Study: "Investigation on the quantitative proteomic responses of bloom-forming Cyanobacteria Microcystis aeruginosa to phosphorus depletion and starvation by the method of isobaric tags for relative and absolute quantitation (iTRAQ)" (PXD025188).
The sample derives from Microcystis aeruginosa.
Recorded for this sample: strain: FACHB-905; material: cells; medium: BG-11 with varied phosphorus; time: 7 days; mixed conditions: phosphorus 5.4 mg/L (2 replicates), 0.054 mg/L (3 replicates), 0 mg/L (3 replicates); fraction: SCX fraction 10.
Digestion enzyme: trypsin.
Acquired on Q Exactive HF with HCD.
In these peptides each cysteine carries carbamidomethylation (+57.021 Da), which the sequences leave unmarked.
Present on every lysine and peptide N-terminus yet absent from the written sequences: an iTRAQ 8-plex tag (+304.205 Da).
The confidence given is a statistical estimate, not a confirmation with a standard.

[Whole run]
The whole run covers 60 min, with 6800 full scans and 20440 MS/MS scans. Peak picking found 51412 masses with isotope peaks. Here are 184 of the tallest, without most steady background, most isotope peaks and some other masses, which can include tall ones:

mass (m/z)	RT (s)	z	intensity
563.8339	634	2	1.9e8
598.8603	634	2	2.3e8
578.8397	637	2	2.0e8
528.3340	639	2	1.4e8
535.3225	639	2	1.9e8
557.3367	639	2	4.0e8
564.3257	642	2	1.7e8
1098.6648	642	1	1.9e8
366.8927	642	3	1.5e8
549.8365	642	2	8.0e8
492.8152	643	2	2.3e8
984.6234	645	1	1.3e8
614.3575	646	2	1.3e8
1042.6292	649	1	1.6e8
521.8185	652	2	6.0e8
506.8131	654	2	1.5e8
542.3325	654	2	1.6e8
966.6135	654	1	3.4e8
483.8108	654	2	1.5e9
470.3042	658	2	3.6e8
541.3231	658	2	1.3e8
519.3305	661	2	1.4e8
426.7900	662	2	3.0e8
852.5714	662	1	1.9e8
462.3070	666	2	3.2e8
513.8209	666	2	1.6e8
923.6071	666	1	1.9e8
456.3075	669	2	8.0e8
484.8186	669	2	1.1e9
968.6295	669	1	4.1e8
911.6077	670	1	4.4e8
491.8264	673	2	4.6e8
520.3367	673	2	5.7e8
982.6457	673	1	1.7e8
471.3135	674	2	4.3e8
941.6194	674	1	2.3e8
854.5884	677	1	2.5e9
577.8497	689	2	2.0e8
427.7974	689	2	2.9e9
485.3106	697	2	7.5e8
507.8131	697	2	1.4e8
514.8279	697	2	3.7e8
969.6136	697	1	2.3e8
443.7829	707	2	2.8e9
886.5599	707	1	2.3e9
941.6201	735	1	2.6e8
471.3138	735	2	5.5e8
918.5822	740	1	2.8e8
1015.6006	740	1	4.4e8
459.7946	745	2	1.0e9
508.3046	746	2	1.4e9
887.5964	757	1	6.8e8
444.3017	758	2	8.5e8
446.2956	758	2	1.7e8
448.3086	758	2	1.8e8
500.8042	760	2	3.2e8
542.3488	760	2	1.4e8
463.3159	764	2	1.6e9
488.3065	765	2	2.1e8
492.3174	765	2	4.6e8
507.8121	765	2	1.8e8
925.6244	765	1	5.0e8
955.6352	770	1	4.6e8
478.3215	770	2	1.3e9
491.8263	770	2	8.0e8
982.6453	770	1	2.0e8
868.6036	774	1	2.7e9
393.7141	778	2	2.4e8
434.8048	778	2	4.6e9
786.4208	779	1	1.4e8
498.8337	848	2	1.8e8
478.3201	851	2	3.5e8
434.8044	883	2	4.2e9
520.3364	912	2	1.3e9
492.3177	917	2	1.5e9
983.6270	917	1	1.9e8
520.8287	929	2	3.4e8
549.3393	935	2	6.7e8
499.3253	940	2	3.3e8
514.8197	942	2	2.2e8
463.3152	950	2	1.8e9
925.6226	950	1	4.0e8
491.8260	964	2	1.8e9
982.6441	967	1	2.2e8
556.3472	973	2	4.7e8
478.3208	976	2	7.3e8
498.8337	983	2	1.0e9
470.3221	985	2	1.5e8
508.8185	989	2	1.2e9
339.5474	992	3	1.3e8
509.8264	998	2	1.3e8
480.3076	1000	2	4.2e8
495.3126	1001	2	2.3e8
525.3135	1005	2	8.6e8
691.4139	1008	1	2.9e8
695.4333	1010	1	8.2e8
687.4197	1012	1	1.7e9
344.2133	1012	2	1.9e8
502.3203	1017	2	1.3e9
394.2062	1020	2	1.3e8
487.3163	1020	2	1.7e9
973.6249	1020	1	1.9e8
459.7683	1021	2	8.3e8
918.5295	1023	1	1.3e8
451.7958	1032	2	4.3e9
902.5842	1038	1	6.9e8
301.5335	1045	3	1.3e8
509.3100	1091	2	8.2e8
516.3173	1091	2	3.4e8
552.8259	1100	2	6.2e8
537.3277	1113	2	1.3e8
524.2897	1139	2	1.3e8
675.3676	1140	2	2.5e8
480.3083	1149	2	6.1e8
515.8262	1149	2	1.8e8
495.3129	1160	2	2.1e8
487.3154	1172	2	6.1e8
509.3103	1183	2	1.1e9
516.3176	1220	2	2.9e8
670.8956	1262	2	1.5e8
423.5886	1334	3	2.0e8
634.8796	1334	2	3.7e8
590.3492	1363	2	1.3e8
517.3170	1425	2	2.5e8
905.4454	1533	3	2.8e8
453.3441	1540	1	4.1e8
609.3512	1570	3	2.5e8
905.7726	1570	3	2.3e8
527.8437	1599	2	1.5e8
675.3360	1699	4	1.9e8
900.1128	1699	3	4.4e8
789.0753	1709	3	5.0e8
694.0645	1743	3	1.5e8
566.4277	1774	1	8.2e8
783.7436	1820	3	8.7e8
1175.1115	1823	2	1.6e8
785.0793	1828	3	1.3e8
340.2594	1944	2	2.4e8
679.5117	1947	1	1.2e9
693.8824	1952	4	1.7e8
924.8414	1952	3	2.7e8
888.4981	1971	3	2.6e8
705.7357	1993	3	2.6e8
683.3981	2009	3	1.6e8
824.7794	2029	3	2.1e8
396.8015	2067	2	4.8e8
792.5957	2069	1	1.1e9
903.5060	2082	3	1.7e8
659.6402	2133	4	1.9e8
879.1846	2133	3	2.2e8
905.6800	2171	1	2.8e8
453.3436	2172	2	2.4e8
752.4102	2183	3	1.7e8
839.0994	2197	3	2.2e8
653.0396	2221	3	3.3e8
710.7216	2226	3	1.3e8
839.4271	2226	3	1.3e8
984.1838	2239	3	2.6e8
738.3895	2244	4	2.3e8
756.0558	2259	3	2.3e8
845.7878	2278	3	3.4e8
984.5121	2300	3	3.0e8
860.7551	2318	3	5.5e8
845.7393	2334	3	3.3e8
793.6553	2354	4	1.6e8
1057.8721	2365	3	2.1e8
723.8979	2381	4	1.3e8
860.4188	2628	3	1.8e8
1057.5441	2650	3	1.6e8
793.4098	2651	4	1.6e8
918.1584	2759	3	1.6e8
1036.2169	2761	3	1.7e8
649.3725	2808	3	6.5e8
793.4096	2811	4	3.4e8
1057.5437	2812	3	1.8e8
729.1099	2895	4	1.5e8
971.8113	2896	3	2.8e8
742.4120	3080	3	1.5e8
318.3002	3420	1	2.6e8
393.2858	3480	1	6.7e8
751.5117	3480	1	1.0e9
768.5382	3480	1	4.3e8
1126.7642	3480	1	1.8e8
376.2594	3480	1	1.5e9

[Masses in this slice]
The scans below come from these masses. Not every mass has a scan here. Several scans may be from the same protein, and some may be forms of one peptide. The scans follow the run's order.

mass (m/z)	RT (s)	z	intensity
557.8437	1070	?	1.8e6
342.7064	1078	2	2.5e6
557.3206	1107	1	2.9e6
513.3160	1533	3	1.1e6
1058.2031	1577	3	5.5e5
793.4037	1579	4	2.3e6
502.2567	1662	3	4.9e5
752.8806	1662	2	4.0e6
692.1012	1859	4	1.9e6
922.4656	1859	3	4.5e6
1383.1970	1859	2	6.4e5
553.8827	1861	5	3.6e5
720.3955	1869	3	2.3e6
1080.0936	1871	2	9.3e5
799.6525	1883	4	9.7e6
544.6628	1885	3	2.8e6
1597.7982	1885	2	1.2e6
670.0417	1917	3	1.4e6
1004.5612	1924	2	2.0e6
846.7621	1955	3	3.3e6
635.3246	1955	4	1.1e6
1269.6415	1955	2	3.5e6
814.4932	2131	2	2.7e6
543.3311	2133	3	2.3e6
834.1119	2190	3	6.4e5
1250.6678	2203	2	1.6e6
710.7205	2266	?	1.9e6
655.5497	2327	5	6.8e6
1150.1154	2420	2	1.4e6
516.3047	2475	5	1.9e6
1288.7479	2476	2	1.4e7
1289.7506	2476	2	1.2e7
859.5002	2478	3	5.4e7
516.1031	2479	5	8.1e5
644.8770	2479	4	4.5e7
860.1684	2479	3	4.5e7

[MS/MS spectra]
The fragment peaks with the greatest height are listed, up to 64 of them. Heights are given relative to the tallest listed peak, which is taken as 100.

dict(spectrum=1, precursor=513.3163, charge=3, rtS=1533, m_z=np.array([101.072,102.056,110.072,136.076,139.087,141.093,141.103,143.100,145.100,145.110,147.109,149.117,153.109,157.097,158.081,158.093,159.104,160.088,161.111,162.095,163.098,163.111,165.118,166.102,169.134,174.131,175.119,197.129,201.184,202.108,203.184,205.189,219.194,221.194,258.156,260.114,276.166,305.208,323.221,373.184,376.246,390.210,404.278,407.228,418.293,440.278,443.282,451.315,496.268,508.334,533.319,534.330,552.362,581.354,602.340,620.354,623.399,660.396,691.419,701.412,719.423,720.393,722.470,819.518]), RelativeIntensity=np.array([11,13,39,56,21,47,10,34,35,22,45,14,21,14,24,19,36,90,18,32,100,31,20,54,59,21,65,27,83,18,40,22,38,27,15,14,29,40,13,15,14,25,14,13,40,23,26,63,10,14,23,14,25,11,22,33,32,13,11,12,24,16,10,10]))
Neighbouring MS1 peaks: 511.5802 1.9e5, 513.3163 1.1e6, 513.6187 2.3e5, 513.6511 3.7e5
Best match: LDSVPVATK 99%
From: S-methyl-5'-thioadenosine phosphorylase (mtnP, B0JTP3)
Annotation: intact tag (305.208); b1+ (418.293); y1+ (451.315); b2+ (533.319); y2+ (552.362); b3-H2O+ (602.340); b3+ (620.354); y3+ (623.399); b4-H2O+ (701.412); b4+ (719.423); y4+ (722.470); y5+ (819.518)

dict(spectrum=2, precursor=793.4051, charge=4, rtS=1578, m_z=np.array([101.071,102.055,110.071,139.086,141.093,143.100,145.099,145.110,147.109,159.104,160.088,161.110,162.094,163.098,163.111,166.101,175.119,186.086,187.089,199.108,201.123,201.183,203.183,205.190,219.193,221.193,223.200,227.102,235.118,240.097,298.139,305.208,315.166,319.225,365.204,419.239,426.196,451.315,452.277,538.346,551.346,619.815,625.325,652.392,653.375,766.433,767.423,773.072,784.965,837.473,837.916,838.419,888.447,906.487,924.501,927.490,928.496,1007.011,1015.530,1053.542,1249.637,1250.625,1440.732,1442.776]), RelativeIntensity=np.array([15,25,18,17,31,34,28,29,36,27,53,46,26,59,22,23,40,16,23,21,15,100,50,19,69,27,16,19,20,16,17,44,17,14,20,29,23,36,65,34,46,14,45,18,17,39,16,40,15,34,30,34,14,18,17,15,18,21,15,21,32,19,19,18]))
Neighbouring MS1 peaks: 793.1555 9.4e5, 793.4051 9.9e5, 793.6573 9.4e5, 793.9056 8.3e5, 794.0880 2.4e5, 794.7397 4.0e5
Best match: FVTNASEQGGVTPEAQPHSFQDSK picked at isotope +1 99%
From: Uncharacterized protein (MAE_28975, B3DF96)
Annotation: imm Q (101.071); imm E (102.055); imm H (110.071); int. PEA (298.139); intact tag (305.208); int. VTN (315.166); int. PEAQ (426.196); y1+ (451.315); b1+ (452.277); y2+ (538.346); b2+ (551.346); y8++ (625.325); b3+ (652.392); y3+ (653.375); b4+ (766.433); b5+ (837.473); y12++ (837.916); y12++ isotope (838.419); y13++ (888.447); b6-H2O+ (906.487); b6+ (924.501); y5+ (928.496); y6+ (1015.530); b7+ (1053.542); y8+ (1249.637)

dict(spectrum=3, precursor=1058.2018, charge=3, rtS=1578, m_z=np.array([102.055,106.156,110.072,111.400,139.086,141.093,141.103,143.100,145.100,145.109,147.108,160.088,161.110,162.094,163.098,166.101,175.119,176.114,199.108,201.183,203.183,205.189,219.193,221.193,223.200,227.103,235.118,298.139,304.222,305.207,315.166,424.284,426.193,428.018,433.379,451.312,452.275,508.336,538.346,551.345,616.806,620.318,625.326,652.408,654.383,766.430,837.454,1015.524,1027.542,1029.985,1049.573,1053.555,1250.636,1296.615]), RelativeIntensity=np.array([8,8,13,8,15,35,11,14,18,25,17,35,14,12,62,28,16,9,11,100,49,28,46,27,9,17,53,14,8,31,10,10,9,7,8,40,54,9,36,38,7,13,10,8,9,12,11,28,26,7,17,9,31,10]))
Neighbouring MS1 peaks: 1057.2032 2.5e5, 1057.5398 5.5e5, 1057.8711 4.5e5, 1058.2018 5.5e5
Best match: FVTNASEQGGVTPEAQPHSFQDSK picked at isotope +3 40%; else FVTNASEQ[Deamidated]GGVTPEAQPHSFQDSK picked at isotope +2 40%; else FVTNASEQGGVTPEAQ[Deamidated]PHSFQDSK picked at isotope +2 5%; else something unlisted 15%
The extra dalton could be deamidation or an isotope peak.
From: Uncharacterized protein (MAE_28975, B3DF96)
Annotation (top candidate): imm E (102.055); imm H (110.072); int. PEA (298.139); int. VTN (315.166); a1+ (424.284); int. PEAQ (426.193); y1+ (451.312); b1+ (452.275); y2+ (538.346); b2+ (551.345); y8-NH3++ (616.806); y8++ (625.326); b3+ (652.408); b4+ (766.430); y6+ (1015.524); b7+ (1053.555)

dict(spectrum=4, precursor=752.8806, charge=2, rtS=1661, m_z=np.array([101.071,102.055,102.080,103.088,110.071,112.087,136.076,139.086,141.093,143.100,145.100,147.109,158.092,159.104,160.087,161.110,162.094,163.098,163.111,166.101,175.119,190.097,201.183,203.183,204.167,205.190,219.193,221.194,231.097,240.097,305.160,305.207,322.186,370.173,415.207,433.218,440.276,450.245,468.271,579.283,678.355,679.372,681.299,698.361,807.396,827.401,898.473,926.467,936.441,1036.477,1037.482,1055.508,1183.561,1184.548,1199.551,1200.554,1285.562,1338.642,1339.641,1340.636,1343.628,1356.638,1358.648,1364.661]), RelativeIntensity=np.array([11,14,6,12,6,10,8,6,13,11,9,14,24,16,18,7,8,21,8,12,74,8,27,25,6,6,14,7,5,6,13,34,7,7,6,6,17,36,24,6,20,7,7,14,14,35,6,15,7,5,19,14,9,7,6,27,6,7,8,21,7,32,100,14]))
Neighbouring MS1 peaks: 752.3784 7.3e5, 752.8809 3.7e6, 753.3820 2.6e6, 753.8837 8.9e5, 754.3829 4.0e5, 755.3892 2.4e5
Best match: YTEEVEQFR 99%
From: Carboxysome shell protein CcmK (ccmK2, B0JVM3)
Annotation: imm Q (101.071); imm E (102.055); imm R-NH3 (112.087); imm Y (136.076); y1-NH3+ (158.092); y1+ (175.119); y2-NH3+ (305.160); y2+ (322.186); y3-NH3+ (433.218); a1+ (440.276); y3+ (450.245); b1+ (468.271); y4+ (579.283); y5+ (678.355); b3+ (698.361); y6+ (807.396); b4+ (827.401); a5+ (898.473); b5+ (926.467); y7+ (936.441); y8+ (1037.482); b6+ (1055.508); b7+ (1183.561)

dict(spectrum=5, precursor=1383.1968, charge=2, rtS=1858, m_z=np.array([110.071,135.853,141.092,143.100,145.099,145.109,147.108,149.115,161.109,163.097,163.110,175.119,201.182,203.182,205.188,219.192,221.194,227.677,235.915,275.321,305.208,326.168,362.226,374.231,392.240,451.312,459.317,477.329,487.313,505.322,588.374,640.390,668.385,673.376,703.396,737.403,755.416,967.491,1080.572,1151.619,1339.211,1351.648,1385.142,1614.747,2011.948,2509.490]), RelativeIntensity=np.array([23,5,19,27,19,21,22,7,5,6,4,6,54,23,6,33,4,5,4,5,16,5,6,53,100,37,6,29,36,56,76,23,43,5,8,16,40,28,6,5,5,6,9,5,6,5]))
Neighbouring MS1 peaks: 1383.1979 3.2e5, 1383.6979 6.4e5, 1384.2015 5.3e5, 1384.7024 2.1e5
Best match: SIYSPDLATYGAEDQFDHK 99%
From: Argininosuccinate synthase (argG, B0JM14)
Annotation: imm H (110.071); intact tag (305.208); int. PDL (326.168); b1+ (392.240); y1+ (451.312); a2+ (477.329); b2-H2O+ (487.313); b2+ (505.322); y2+ (588.374); a3+ (640.390); b3+ (668.385); y3+ (703.396); b4-H2O+ (737.403); b4+ (755.416); b6+ (967.491); b7+ (1080.572); b8+ (1151.619); y11+ (1614.747)

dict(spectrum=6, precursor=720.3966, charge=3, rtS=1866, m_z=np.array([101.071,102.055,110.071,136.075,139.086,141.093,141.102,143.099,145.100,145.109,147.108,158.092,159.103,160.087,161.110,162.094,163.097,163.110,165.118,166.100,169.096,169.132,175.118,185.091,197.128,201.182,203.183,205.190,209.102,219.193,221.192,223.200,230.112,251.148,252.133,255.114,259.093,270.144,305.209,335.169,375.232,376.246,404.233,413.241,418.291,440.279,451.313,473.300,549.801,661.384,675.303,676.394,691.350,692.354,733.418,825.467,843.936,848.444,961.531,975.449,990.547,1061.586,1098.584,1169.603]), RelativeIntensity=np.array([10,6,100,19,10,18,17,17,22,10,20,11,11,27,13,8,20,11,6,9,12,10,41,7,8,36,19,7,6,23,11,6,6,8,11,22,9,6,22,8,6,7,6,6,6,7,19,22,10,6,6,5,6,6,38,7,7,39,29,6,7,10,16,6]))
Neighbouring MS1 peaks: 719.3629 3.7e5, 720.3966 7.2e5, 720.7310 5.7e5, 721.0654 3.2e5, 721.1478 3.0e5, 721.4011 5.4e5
Best match: PAPATTFAHLDGTTVLSR 99%
From: ATP synthase subunit beta (atpD, B0JFM7)
Annotation: imm H (110.071); y1-NH3+ (158.092); y1+ (175.118); int. PAT-H2O (252.133); int. PAT (270.144); intact tag (305.209); y3+ (375.232); b2+ (473.300); y10++ (549.801); y6+ (676.394); y7+ (733.418); b6-H2O+ (825.467); y16++ (843.936); y8+ (848.444); y9+ (961.531); b7+ (990.547); b8+ (1061.586); y10+ (1098.584)

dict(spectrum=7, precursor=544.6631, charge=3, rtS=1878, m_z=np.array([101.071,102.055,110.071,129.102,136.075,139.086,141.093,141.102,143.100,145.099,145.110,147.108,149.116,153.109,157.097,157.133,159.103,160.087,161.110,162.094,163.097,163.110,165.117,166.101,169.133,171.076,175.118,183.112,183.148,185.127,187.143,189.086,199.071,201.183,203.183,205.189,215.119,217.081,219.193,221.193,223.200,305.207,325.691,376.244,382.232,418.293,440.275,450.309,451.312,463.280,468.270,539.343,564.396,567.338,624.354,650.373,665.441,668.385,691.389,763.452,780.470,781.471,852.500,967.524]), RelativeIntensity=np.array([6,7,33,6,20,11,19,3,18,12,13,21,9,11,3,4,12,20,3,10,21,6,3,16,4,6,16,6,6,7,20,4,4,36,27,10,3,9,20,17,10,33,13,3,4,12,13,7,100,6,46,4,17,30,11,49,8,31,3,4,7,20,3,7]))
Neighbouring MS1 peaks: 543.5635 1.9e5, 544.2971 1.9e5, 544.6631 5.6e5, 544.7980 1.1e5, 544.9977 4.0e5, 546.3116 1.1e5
Best match: YVTLADTIK 99%
From: ATP synthase subunit beta (atpD, B0JFM7)
Annotation: imm Y (136.075); intact tag (305.207); a1+ (440.275); y1+ (451.312); b1+ (468.270); a2+ (539.343); y2+ (564.396); b2+ (567.338); b3-H2O+ (650.373); y3+ (665.441); b3+ (668.385); b4-H2O+ (763.452); y4+ (780.470); b4+ (781.471); b5+ (852.500); b6+ (967.524)

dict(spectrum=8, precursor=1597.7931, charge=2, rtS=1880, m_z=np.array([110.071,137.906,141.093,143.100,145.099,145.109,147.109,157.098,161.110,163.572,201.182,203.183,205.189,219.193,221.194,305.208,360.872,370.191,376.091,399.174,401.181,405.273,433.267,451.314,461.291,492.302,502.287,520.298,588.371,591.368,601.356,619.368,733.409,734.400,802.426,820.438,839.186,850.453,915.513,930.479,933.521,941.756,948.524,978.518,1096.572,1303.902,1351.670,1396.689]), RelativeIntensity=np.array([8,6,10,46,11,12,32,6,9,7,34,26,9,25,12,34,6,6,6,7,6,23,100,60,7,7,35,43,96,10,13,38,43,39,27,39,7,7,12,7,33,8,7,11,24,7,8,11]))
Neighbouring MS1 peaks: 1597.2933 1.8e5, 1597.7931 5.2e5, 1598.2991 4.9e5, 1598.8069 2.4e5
Best match: QSVNSIYSPDLATYGAEDQFDHK picked at isotope +1 90%
From: Argininosuccinate synthase (argG, B0JM14)
Annotation: imm H (110.071); intact tag (305.208); a1+ (405.273); b1+ (433.267); y1+ (451.314); a2+ (492.302); b2-H2O+ (502.287); b2+ (520.298); y2+ (588.371); a3+ (591.368); b3-H2O+ (601.356); b3+ (619.368); b4+ (733.409); b5-H2O+ (802.426); b5+ (820.438); b6-H2O+ (915.513); b6+ (933.521); y5+ (978.518)

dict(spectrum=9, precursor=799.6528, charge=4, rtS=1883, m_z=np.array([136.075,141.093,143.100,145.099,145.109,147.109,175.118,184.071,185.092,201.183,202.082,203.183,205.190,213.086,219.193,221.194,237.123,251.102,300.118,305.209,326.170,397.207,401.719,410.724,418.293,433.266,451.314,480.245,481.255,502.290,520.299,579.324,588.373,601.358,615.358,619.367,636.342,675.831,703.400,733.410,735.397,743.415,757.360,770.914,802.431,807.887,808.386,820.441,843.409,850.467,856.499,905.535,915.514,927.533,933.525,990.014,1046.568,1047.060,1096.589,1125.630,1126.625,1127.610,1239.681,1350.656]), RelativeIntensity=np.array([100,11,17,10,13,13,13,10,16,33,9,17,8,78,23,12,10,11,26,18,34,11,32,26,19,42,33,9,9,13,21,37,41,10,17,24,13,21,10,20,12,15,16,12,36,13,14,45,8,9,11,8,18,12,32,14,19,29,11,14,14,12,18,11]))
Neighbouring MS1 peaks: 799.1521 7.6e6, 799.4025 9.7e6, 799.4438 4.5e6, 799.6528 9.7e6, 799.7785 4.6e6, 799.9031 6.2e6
Best match: QSVNSIYSPDLATYGAEDQFDHK picked at isotope +2 99%
From: Argininosuccinate synthase (argG, B0JM14)
Annotation: imm Y (136.075); int. NS-H2O (184.071); int. SP (185.092); int. NS (202.082); int. PD (213.086); int. YS (251.102); int. SPD (300.118); intact tag (305.209); int. PDL (326.170); int. PDLA (397.207); b1+ (433.266); y1+ (451.314); y5-NH3++ (481.255); b2-H2O+ (502.290); b2+ (520.299); y2+ (588.373); b3-H2O+ (601.358); b3+ (619.367); y9++ (675.831); y3+ (703.400); b4+ (733.410); y10++ (757.360); b5-H2O+ (802.431); y11++ (807.887); y11++ isotope (808.386); b5+ (820.441); y12++ (843.409); y4+ (850.467); a6+ (905.535); b6-H2O+ (915.514); b6+ (933.525); b7+ (1096.589); y9+ (1350.656)

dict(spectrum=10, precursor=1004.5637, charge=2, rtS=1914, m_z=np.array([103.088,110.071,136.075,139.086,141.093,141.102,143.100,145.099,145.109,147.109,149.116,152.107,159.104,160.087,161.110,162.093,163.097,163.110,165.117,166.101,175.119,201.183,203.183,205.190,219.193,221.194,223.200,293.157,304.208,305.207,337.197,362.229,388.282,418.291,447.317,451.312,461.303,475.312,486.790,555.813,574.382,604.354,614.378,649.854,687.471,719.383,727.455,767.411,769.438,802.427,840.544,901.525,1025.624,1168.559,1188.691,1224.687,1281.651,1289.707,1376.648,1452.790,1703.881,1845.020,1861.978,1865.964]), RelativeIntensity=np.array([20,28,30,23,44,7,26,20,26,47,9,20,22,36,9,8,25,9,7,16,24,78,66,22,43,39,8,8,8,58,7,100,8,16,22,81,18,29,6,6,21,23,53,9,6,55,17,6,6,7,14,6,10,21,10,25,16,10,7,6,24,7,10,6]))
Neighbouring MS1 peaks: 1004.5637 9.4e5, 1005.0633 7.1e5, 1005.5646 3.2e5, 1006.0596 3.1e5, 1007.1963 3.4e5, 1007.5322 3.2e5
Best match: GIEDTYGQLIYK 99%
From: Argininosuccinate synthase (argG, B0JM14)
Annotation: imm Y (136.075); b1+ (362.229); a2+ (447.317); y1+ (451.312); b2+ (475.312); b3+ (604.354); y2+ (614.378); b4+ (719.383); y3+ (727.455); y10++ (767.411); b5-H2O+ (802.427); y4+ (840.544); y6+ (1025.624); b8+ (1168.559); y7+ (1188.691); b9+ (1281.651); y8+ (1289.707)

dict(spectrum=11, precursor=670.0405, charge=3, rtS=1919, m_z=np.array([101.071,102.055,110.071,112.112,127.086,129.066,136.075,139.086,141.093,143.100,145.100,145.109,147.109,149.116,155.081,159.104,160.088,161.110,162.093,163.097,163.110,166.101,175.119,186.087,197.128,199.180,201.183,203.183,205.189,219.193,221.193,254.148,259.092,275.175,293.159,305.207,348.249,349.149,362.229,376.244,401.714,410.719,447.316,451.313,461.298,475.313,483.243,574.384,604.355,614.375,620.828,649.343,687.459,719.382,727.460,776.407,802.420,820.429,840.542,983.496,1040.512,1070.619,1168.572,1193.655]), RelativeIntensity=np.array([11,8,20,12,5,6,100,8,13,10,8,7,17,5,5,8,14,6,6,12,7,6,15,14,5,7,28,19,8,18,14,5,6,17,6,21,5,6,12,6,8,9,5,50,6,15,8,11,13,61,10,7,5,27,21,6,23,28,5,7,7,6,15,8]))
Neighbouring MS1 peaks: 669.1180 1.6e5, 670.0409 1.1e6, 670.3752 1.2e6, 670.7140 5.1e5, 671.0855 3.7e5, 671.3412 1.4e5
The same neutral mass as scan 10, at another charge and at about the same time. Shared peaks include that scan's b2+, b3+, b4+, b8+, y1+, y2+, y3+ and y4+.
Best match: GIEDTYGQLIYK 99%
From: Argininosuccinate synthase (argG, B0JM14)
Annotation: imm Q (101.071); imm E (102.055); imm Y (136.075); int. GQ (186.087); intact tag (305.207); int. YGQ (349.149); b1+ (362.229); a2+ (447.316); y1+ (451.313); b2+ (475.313); b3+ (604.355); y2+ (614.375); b4+ (719.382); y3+ (727.460); b5-H2O+ (802.420); b5+ (820.429); y4+ (840.542); b6+ (983.496); b7+ (1040.512); b8+ (1168.572)

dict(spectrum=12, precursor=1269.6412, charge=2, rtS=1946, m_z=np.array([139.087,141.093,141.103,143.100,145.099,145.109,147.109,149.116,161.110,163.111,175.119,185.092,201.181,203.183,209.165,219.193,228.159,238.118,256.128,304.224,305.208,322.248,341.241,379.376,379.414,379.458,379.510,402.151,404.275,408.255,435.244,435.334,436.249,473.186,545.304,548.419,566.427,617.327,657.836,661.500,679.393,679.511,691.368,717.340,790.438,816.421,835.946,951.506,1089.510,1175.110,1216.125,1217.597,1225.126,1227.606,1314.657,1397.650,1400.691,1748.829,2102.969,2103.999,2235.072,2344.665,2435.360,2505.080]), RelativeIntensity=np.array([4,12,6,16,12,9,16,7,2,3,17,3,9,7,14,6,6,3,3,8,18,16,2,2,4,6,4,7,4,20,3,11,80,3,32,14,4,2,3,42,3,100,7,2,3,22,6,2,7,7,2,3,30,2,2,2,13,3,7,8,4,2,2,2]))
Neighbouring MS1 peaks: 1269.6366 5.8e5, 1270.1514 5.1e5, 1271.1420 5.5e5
Best match: MPSAVGYQPTLGTDVGDLQER 90%
From: ATP synthase subunit beta (atpD, B0JFM7)
Annotation: y1+ (175.119); int. PSA-H2O (238.118); int. PSA (256.128); intact tag (305.208); a1+ (408.255); b1+ (436.249); y4+ (545.304); b4+ (691.368); y6+ (717.340); b5+ (790.438); y7+ (816.421); y10+ (1089.510); y13+ (1400.691); y16+ (1748.829); b19+ (2235.072)

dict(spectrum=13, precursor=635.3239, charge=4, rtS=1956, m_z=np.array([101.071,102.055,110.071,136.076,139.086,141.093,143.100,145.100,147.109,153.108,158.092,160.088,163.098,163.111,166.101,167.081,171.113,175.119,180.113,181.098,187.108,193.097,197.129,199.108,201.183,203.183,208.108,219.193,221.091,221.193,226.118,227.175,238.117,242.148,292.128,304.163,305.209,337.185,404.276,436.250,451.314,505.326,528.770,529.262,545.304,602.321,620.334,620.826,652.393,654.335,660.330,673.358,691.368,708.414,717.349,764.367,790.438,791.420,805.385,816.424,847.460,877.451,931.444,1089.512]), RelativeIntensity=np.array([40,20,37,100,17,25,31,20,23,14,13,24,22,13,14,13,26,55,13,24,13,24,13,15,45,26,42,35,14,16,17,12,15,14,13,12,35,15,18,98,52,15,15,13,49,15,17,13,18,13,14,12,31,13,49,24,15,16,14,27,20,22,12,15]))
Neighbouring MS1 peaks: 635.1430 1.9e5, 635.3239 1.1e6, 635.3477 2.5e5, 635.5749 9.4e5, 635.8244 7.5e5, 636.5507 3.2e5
The same neutral mass as scan 12, at another charge and at about the same time. Shared peaks include scan 12's b1+, b4+, b5+, y1+, y4+, y6+, y7+ and y10+.
Best match: MPSAVGYQPTLGTDVGDLQER 99%
From: ATP synthase subunit beta (atpD, B0JFM7)
Annotation: imm Q (101.071); imm E (102.055); imm Y (136.076); y1-NH3+ (158.092); y1+ (175.119); y2+ (304.163); intact tag (305.209); b1+ (436.250); y4+ (545.304); b3-H2O+ (602.321); b3+ (620.334); y5+ (660.330); b4-H2O+ (673.358); b4+ (691.368); y6+ (717.349); b5+ (790.438); y7+ (816.424); b6+ (847.460); y8+ (931.444); y10+ (1089.512)

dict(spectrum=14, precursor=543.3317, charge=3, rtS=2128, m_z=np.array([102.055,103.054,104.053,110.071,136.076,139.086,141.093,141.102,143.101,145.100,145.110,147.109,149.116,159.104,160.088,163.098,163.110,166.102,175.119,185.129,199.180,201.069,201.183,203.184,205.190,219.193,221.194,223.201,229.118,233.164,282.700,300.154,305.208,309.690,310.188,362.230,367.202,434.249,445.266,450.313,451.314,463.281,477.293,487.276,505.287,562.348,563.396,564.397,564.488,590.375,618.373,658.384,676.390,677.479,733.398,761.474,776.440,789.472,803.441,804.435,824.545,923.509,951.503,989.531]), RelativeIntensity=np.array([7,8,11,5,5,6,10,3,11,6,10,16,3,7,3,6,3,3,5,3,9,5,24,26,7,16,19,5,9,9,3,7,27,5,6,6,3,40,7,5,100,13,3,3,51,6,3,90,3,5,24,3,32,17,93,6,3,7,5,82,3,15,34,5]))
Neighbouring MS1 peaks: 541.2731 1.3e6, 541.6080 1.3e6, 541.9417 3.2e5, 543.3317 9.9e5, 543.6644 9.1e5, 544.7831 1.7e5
Best match: EAIDAFILK 99%
From: Argininosuccinate synthase (argG, B0JM14)
Annotation: imm E (102.055); int. ID (229.118); y2++ (282.700); int. AID (300.154); intact tag (305.208); b1+ (434.249); y1+ (451.314); a2+ (477.293); b2-H2O+ (487.276); b2+ (505.287); y7++ (562.348); y2+ (564.397); a3+ (590.375); b3+ (618.373); y3+ (677.479); b4+ (733.398); a5+ (776.440); b5+ (804.435); y4+ (824.545); a6+ (923.509); b6+ (951.503)

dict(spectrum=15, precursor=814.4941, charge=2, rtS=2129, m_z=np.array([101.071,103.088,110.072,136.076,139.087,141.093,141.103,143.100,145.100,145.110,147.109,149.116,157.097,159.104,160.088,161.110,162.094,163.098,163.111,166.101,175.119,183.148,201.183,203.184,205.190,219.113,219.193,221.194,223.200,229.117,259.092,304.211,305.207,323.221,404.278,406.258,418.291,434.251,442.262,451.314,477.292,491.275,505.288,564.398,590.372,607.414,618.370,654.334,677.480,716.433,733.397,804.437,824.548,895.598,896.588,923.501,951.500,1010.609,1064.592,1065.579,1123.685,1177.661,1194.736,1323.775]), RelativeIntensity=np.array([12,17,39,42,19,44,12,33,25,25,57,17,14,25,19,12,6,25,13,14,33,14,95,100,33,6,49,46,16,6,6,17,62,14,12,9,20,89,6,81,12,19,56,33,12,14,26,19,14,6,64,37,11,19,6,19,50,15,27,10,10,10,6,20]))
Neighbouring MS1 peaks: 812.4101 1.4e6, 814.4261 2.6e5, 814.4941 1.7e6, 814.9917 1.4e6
The same neutral mass as scan 14, in a different charge state and at about the same time. Recurring here: scan 14's b3+, b4+, b5+, b6+, y1+, y2+, y3+ and y4+.
Best match: EAIDAFILK 99%
From: Argininosuccinate synthase (argG, B0JM14)
Annotation: intact tag (305.207); a1+ (406.258); b1+ (434.251); y1+ (451.314); a2+ (477.292); b2+ (505.288); y2+ (564.398); a3+ (590.372); b3+ (618.370); y3+ (677.480); b4+ (733.397); b5+ (804.437); y4+ (824.548); a6+ (923.501); b6+ (951.500); y6+ (1010.609); b7+ (1064.592); y7+ (1123.685); b8+ (1177.661); y8+ (1194.736)

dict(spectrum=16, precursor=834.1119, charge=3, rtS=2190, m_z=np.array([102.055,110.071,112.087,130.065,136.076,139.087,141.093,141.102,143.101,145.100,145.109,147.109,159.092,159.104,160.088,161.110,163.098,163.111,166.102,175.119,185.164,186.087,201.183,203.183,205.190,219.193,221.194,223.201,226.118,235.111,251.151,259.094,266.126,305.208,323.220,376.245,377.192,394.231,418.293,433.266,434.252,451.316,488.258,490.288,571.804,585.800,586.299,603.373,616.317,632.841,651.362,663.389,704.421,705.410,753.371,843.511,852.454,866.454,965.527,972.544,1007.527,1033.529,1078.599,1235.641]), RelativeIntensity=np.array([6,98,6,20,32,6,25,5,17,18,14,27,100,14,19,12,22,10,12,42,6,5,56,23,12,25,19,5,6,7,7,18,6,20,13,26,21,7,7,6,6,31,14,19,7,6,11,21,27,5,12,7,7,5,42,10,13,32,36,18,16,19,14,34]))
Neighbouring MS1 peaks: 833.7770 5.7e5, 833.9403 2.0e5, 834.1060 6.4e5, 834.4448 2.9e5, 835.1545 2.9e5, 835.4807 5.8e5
Best match: ANLTTSDIDWLVLHQANQR picked at isotope +1 99%
From: Beta-ketoacyl-[acyl-carrier-protein] synthase III (fabH, B0JXE2)
Annotation: imm H (110.071); imm R-NH3 (112.087); imm W (159.092); y1+ (175.119); int. AN (186.087); int. LH (251.151); int. HQ (266.126); b1+ (376.245); y6++ (377.192); y4+ (488.258); b2+ (490.288); b3+ (603.373); y5+ (616.317); y10++ (632.841); b4+ (704.421); y6+ (753.371); y7+ (866.454); y8+ (965.527); b7+ (1007.527); b16-NH3++ (1033.529); y9+ (1078.599); b9+ (1235.641)

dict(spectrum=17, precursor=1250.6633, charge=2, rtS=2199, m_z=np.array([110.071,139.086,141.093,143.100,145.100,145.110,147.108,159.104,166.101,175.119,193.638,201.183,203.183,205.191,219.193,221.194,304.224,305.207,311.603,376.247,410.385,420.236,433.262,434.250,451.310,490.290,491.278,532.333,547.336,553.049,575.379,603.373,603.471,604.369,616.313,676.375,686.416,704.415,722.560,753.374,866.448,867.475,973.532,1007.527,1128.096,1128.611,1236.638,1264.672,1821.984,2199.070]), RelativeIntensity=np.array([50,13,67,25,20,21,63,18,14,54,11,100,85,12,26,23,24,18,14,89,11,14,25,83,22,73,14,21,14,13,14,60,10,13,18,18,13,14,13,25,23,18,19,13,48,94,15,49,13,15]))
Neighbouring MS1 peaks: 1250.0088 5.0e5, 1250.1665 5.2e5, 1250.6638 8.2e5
Best match: ANLTTSDIDWLVLHQANQR picked at isotope +1 99%
From: Beta-ketoacyl-[acyl-carrier-protein] synthase III (fabH, B0JXE2)
Annotation: imm H (110.071); y1+ (175.119); b1+ (376.247); b2+ (490.290); a3+ (575.379); b3+ (603.373); y5+ (616.313); b4-H2O+ (686.416); b4+ (704.415); y6+ (753.374); y7+ (866.448); b7+ (1007.527); y10+ (1264.672)

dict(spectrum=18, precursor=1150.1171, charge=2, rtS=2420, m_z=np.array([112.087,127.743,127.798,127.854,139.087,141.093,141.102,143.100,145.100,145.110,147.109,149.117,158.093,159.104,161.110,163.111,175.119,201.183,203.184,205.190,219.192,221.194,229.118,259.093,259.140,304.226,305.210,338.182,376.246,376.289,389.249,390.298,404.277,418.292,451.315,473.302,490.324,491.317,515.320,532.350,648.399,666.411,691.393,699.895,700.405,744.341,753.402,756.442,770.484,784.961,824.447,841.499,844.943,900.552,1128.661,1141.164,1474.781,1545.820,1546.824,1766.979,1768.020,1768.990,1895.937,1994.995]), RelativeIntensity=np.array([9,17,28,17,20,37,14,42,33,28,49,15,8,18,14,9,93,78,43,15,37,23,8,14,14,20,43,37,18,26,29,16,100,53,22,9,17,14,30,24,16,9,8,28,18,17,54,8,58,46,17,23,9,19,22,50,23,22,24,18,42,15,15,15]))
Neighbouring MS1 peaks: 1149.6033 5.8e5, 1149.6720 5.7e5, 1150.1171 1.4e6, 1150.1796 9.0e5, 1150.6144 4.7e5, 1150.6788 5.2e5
Best match: VSFDAPEYTVDAVGVGVLR picked at isotope +1 90%
From: GDP-mannose 4,6-dehydratase (gmd, B0JKM4)
Annotation: imm R-NH3 (112.087); y1-NH3+ (158.093); y1+ (175.119); intact tag (305.210); a1+ (376.289); b1+ (404.277); b2-H2O+ (473.302); b2+ (491.317); b4+ (753.402); y8+ (770.484); b5+ (824.447); y14+ (1474.781); y15+ (1545.820); y15+ isotope (1546.824)

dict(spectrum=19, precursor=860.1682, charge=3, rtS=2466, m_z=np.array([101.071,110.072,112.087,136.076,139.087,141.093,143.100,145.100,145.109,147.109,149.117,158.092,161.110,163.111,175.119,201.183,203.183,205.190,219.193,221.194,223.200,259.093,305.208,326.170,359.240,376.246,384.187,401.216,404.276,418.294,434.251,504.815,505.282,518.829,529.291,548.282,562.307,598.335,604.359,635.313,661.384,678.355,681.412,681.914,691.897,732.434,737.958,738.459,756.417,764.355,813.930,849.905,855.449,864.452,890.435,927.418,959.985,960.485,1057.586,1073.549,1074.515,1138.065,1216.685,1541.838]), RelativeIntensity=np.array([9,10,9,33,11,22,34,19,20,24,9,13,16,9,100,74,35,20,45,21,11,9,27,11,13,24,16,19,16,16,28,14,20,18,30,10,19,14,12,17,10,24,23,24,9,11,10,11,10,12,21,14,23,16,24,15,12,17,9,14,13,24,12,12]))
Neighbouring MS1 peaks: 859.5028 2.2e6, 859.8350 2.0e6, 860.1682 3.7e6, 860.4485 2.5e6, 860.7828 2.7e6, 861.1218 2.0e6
Best match: AEVKPLDLVIPDQFIDR picked at isotope +2 99%
From: S-methyl-5'-thioadenosine phosphorylase (mtnP, B0JTP3)
Annotation: imm Q (101.071); imm R-NH3 (112.087); y1-NH3+ (158.092); y1+ (175.119); int. PLD (326.170); b1+ (376.246); b2+ (505.282); b4++ (518.829); b3+ (604.359); y5+ (678.355); b7++ (681.412); b7++ isotope (681.914); b8++ (737.958); b8++ isotope (738.459); y7+ (890.435)

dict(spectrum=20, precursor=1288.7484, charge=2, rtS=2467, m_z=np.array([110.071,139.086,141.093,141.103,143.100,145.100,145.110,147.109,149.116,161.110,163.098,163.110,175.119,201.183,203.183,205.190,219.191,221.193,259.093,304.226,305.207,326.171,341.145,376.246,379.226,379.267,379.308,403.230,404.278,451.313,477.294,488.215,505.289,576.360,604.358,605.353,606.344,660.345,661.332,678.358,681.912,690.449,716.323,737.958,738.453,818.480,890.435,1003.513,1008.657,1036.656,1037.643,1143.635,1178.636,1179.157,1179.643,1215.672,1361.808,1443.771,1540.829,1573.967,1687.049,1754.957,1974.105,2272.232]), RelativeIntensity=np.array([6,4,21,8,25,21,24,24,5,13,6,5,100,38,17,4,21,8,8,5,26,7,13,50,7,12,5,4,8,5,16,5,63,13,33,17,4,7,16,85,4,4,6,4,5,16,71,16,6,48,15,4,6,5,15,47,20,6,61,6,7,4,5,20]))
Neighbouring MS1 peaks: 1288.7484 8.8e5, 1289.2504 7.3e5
Best match: AEVKPLDLVIPDQFIDR 99%
From: S-methyl-5'-thioadenosine phosphorylase (mtnP, B0JTP3)
Annotation: y1+ (175.119); int. PLD (326.171); int. PDQ (341.145); b1+ (376.246); y3+ (403.230); a2+ (477.294); int. PDQF (488.215); b2+ (505.289); a3+ (576.360); b3+ (604.358); y5-H2O+ (660.345); y5-NH3+ (661.332); y5+ (678.358); int. PDQFID (716.323); b8++ (737.958); b8++ isotope (738.453); y7+ (890.435); y8+ (1003.513); a4+ (1008.657); b4+ (1036.656); y10+ (1215.672); b7+ (1361.808); y12+ (1443.771); y13+ (1540.829); b9+ (1573.967); b10+ (1687.049)

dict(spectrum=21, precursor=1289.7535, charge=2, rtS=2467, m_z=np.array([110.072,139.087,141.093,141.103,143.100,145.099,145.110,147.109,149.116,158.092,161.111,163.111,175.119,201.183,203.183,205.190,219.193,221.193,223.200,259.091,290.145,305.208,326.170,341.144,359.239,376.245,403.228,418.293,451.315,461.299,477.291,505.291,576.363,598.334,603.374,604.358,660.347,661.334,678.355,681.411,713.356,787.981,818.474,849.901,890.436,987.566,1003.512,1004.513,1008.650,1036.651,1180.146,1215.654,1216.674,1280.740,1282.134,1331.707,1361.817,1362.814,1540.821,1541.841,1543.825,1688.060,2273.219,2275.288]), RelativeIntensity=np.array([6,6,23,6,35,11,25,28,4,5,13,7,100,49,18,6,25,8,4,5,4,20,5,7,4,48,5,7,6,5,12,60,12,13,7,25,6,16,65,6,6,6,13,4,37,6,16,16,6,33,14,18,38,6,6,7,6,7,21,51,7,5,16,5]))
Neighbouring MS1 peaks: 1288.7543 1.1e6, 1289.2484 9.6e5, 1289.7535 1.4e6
Best match: AEVKPLDLVIPDQFIDR picked at isotope +2 99%
From: S-methyl-5'-thioadenosine phosphorylase (mtnP, B0JTP3)
Annotation: y1-NH3+ (158.092); y1+ (175.119); y2+ (290.145); intact tag (305.208); int. PLD (326.170); int. PDQ (341.144); b1+ (376.245); y3+ (403.228); a2+ (477.291); b2+ (505.291); a3+ (576.363); b3+ (604.358); y5-H2O+ (660.347); y5-NH3+ (661.334); y5+ (678.355); y7+ (890.436); y8+ (1003.512); y8+ isotope (1004.513); b4+ (1036.651); y10+ (1215.654); b7+ (1361.817); b7+ isotope (1362.814); y13+ (1540.821)

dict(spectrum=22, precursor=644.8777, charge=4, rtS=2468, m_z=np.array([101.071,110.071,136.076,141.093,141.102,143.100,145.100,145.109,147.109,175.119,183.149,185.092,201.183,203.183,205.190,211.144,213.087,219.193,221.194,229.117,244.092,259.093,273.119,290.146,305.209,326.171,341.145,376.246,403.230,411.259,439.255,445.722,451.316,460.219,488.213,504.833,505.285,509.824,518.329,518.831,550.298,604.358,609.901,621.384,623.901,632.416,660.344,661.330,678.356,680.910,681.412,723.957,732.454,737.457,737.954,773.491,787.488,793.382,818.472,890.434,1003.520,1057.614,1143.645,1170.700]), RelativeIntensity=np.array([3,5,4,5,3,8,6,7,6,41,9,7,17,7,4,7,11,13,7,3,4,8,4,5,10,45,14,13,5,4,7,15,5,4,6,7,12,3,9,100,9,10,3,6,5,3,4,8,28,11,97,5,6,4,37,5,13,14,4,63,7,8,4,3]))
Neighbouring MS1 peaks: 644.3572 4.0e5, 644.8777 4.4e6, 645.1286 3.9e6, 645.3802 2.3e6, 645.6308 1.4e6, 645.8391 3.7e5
Same neutral mass as scan 20, at another charge and at about the same time. The peaks in common include that scan's b2+, b3+, b8++, y1+, y3+, y5+, y7+ and y8+.
Best match: AEVKPLDLVIPDQFIDR 99%
From: S-methyl-5'-thioadenosine phosphorylase (mtnP, B0JTP3)
Annotation: imm Q (101.071); y1+ (175.119); int. PL-CO (183.149); int. PD-CO (185.092); int. PL (211.144); int. PD (213.087); int. EV (229.117); int. DQ (244.092); y2-NH3+ (273.119); y2+ (290.146); int. PLD (326.171); int. PDQ (341.145); b1+ (376.246); y3+ (403.230); int. PLDL (439.255); y7++ (445.722); int. PDQF (488.213); b2+ (505.285); b4-H2O++ (509.824); b4++ (518.831); y4+ (550.298); b3+ (604.358); b6++ (623.901); y5-H2O+ (660.344); y5-NH3+ (661.330); y5+ (678.356); b7++ (681.412); b8++ (737.954); b9++ (787.488); y6+ (793.382); y7+ (890.434); y8+ (1003.520)

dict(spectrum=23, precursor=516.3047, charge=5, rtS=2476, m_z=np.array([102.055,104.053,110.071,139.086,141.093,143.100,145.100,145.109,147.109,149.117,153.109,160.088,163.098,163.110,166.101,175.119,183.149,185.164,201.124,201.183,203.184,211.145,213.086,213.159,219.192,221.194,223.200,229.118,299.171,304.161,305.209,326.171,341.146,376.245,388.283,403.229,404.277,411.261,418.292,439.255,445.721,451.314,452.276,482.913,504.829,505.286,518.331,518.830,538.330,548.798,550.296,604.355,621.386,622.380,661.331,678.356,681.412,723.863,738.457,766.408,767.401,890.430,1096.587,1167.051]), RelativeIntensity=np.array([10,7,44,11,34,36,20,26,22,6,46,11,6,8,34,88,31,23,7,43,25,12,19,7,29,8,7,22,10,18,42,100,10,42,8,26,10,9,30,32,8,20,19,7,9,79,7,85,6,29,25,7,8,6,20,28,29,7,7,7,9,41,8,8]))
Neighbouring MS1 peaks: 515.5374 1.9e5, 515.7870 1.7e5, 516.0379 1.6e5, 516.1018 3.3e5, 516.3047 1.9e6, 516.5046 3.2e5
Best match: AEVKPLDLVIPDQFIDR picked at isotope +1 99%
From: S-methyl-5'-thioadenosine phosphorylase (mtnP, B0JTP3)
Annotation: imm E (102.055); y1+ (175.119); intact tag (305.209); int. PLD (326.171); int. PDQ (341.146); b1+ (376.245); y3+ (403.229); int. PLDL (439.255); y7++ (445.721); b2+ (505.286); b4++ (518.830); y4+ (550.296); b3+ (604.355); y5-NH3+ (661.331); y5+ (678.356); b7++ (681.412); y7+ (890.430)

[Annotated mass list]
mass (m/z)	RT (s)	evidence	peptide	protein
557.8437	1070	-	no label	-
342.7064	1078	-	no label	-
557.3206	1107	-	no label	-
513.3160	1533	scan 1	LDSVPVATK	mtnP
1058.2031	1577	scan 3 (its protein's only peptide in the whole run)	FVTNASEQGGVTPEAQPHSFQDSK picked at isotope +3 (uncertain)	Uncharacterized protein (B3DF96) (rests on one peptide)
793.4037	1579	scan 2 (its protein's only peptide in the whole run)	FVTNASEQGGVTPEAQPHSFQDSK picked at isotope +1	Uncharacterized protein (B3DF96) (rests on one peptide)
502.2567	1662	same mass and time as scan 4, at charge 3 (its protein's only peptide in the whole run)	YTEEVEQFR	ccmK2 (rests on one peptide)
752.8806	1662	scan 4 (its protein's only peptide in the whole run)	YTEEVEQFR	ccmK2 (rests on one peptide)
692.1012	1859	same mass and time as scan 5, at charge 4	SIYSPDLATYGAEDQFDHK	argG
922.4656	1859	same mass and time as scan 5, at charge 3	SIYSPDLATYGAEDQFDHK	argG
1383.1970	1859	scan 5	SIYSPDLATYGAEDQFDHK	argG
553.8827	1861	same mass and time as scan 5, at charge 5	SIYSPDLATYGAEDQFDHK	argG
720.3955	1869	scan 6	PAPATTFAHLDGTTVLSR	atpD
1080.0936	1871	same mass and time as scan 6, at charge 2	PAPATTFAHLDGTTVLSR	atpD
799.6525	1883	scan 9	QSVNSIYSPDLATYGAEDQFDHK picked at isotope +2	argG
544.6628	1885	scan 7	YVTLADTIK	atpD
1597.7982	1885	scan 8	QSVNSIYSPDLATYGAEDQFDHK picked at isotope +1	argG
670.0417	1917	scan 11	GIEDTYGQLIYK	argG
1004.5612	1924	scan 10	GIEDTYGQLIYK	argG
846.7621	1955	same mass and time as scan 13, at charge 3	MPSAVGYQPTLGTDVGDLQER	atpD
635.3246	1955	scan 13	MPSAVGYQPTLGTDVGDLQER	atpD
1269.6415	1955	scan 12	MPSAVGYQPTLGTDVGDLQER	atpD
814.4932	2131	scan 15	EAIDAFILK	argG
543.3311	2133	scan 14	EAIDAFILK	argG
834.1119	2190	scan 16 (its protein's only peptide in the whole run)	ANLTTSDIDWLVLHQANQR picked at isotope +1	fabH (rests on one peptide)
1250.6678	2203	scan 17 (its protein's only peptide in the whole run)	ANLTTSDIDWLVLHQANQR picked at isotope +1	fabH (rests on one peptide)
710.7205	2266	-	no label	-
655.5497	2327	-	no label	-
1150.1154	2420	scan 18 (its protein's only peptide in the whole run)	VSFDAPEYTVDAVGVGVLR picked at isotope +1	gmd (rests on one peptide)
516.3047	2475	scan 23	AEVKPLDLVIPDQFIDR picked at isotope +1	mtnP
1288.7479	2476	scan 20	AEVKPLDLVIPDQFIDR	mtnP
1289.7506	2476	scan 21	AEVKPLDLVIPDQFIDR picked at isotope +2	mtnP
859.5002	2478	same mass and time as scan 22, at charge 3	AEVKPLDLVIPDQFIDR	mtnP
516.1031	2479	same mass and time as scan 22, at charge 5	AEVKPLDLVIPDQFIDR	mtnP
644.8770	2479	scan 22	AEVKPLDLVIPDQFIDR	mtnP
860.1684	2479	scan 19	AEVKPLDLVIPDQFIDR picked at isotope +2	mtnP

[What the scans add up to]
- Scans 1, 19, 20, 21, 22 and 23: 2 peptides of S-methyl-5'-thioadenosine phosphorylase (mtnP, B0JTP3). These scans cover residues 94-110 and 271-279 of its 291 residues.
- Scans 5, 8, 9, 10, 11, 14 and 15: 4 peptides of Argininosuccinate synthase (argG, B0JM14). These scans cover residues 304-315, 324-332 and 356-378 of its 401 residues.
- Scans 6, 7, 12 and 13: 3 peptides of ATP synthase subunit beta (atpD, B0JFM7). These scans cover residues 281-301, 326-343 and 437-445 of its 482 residues.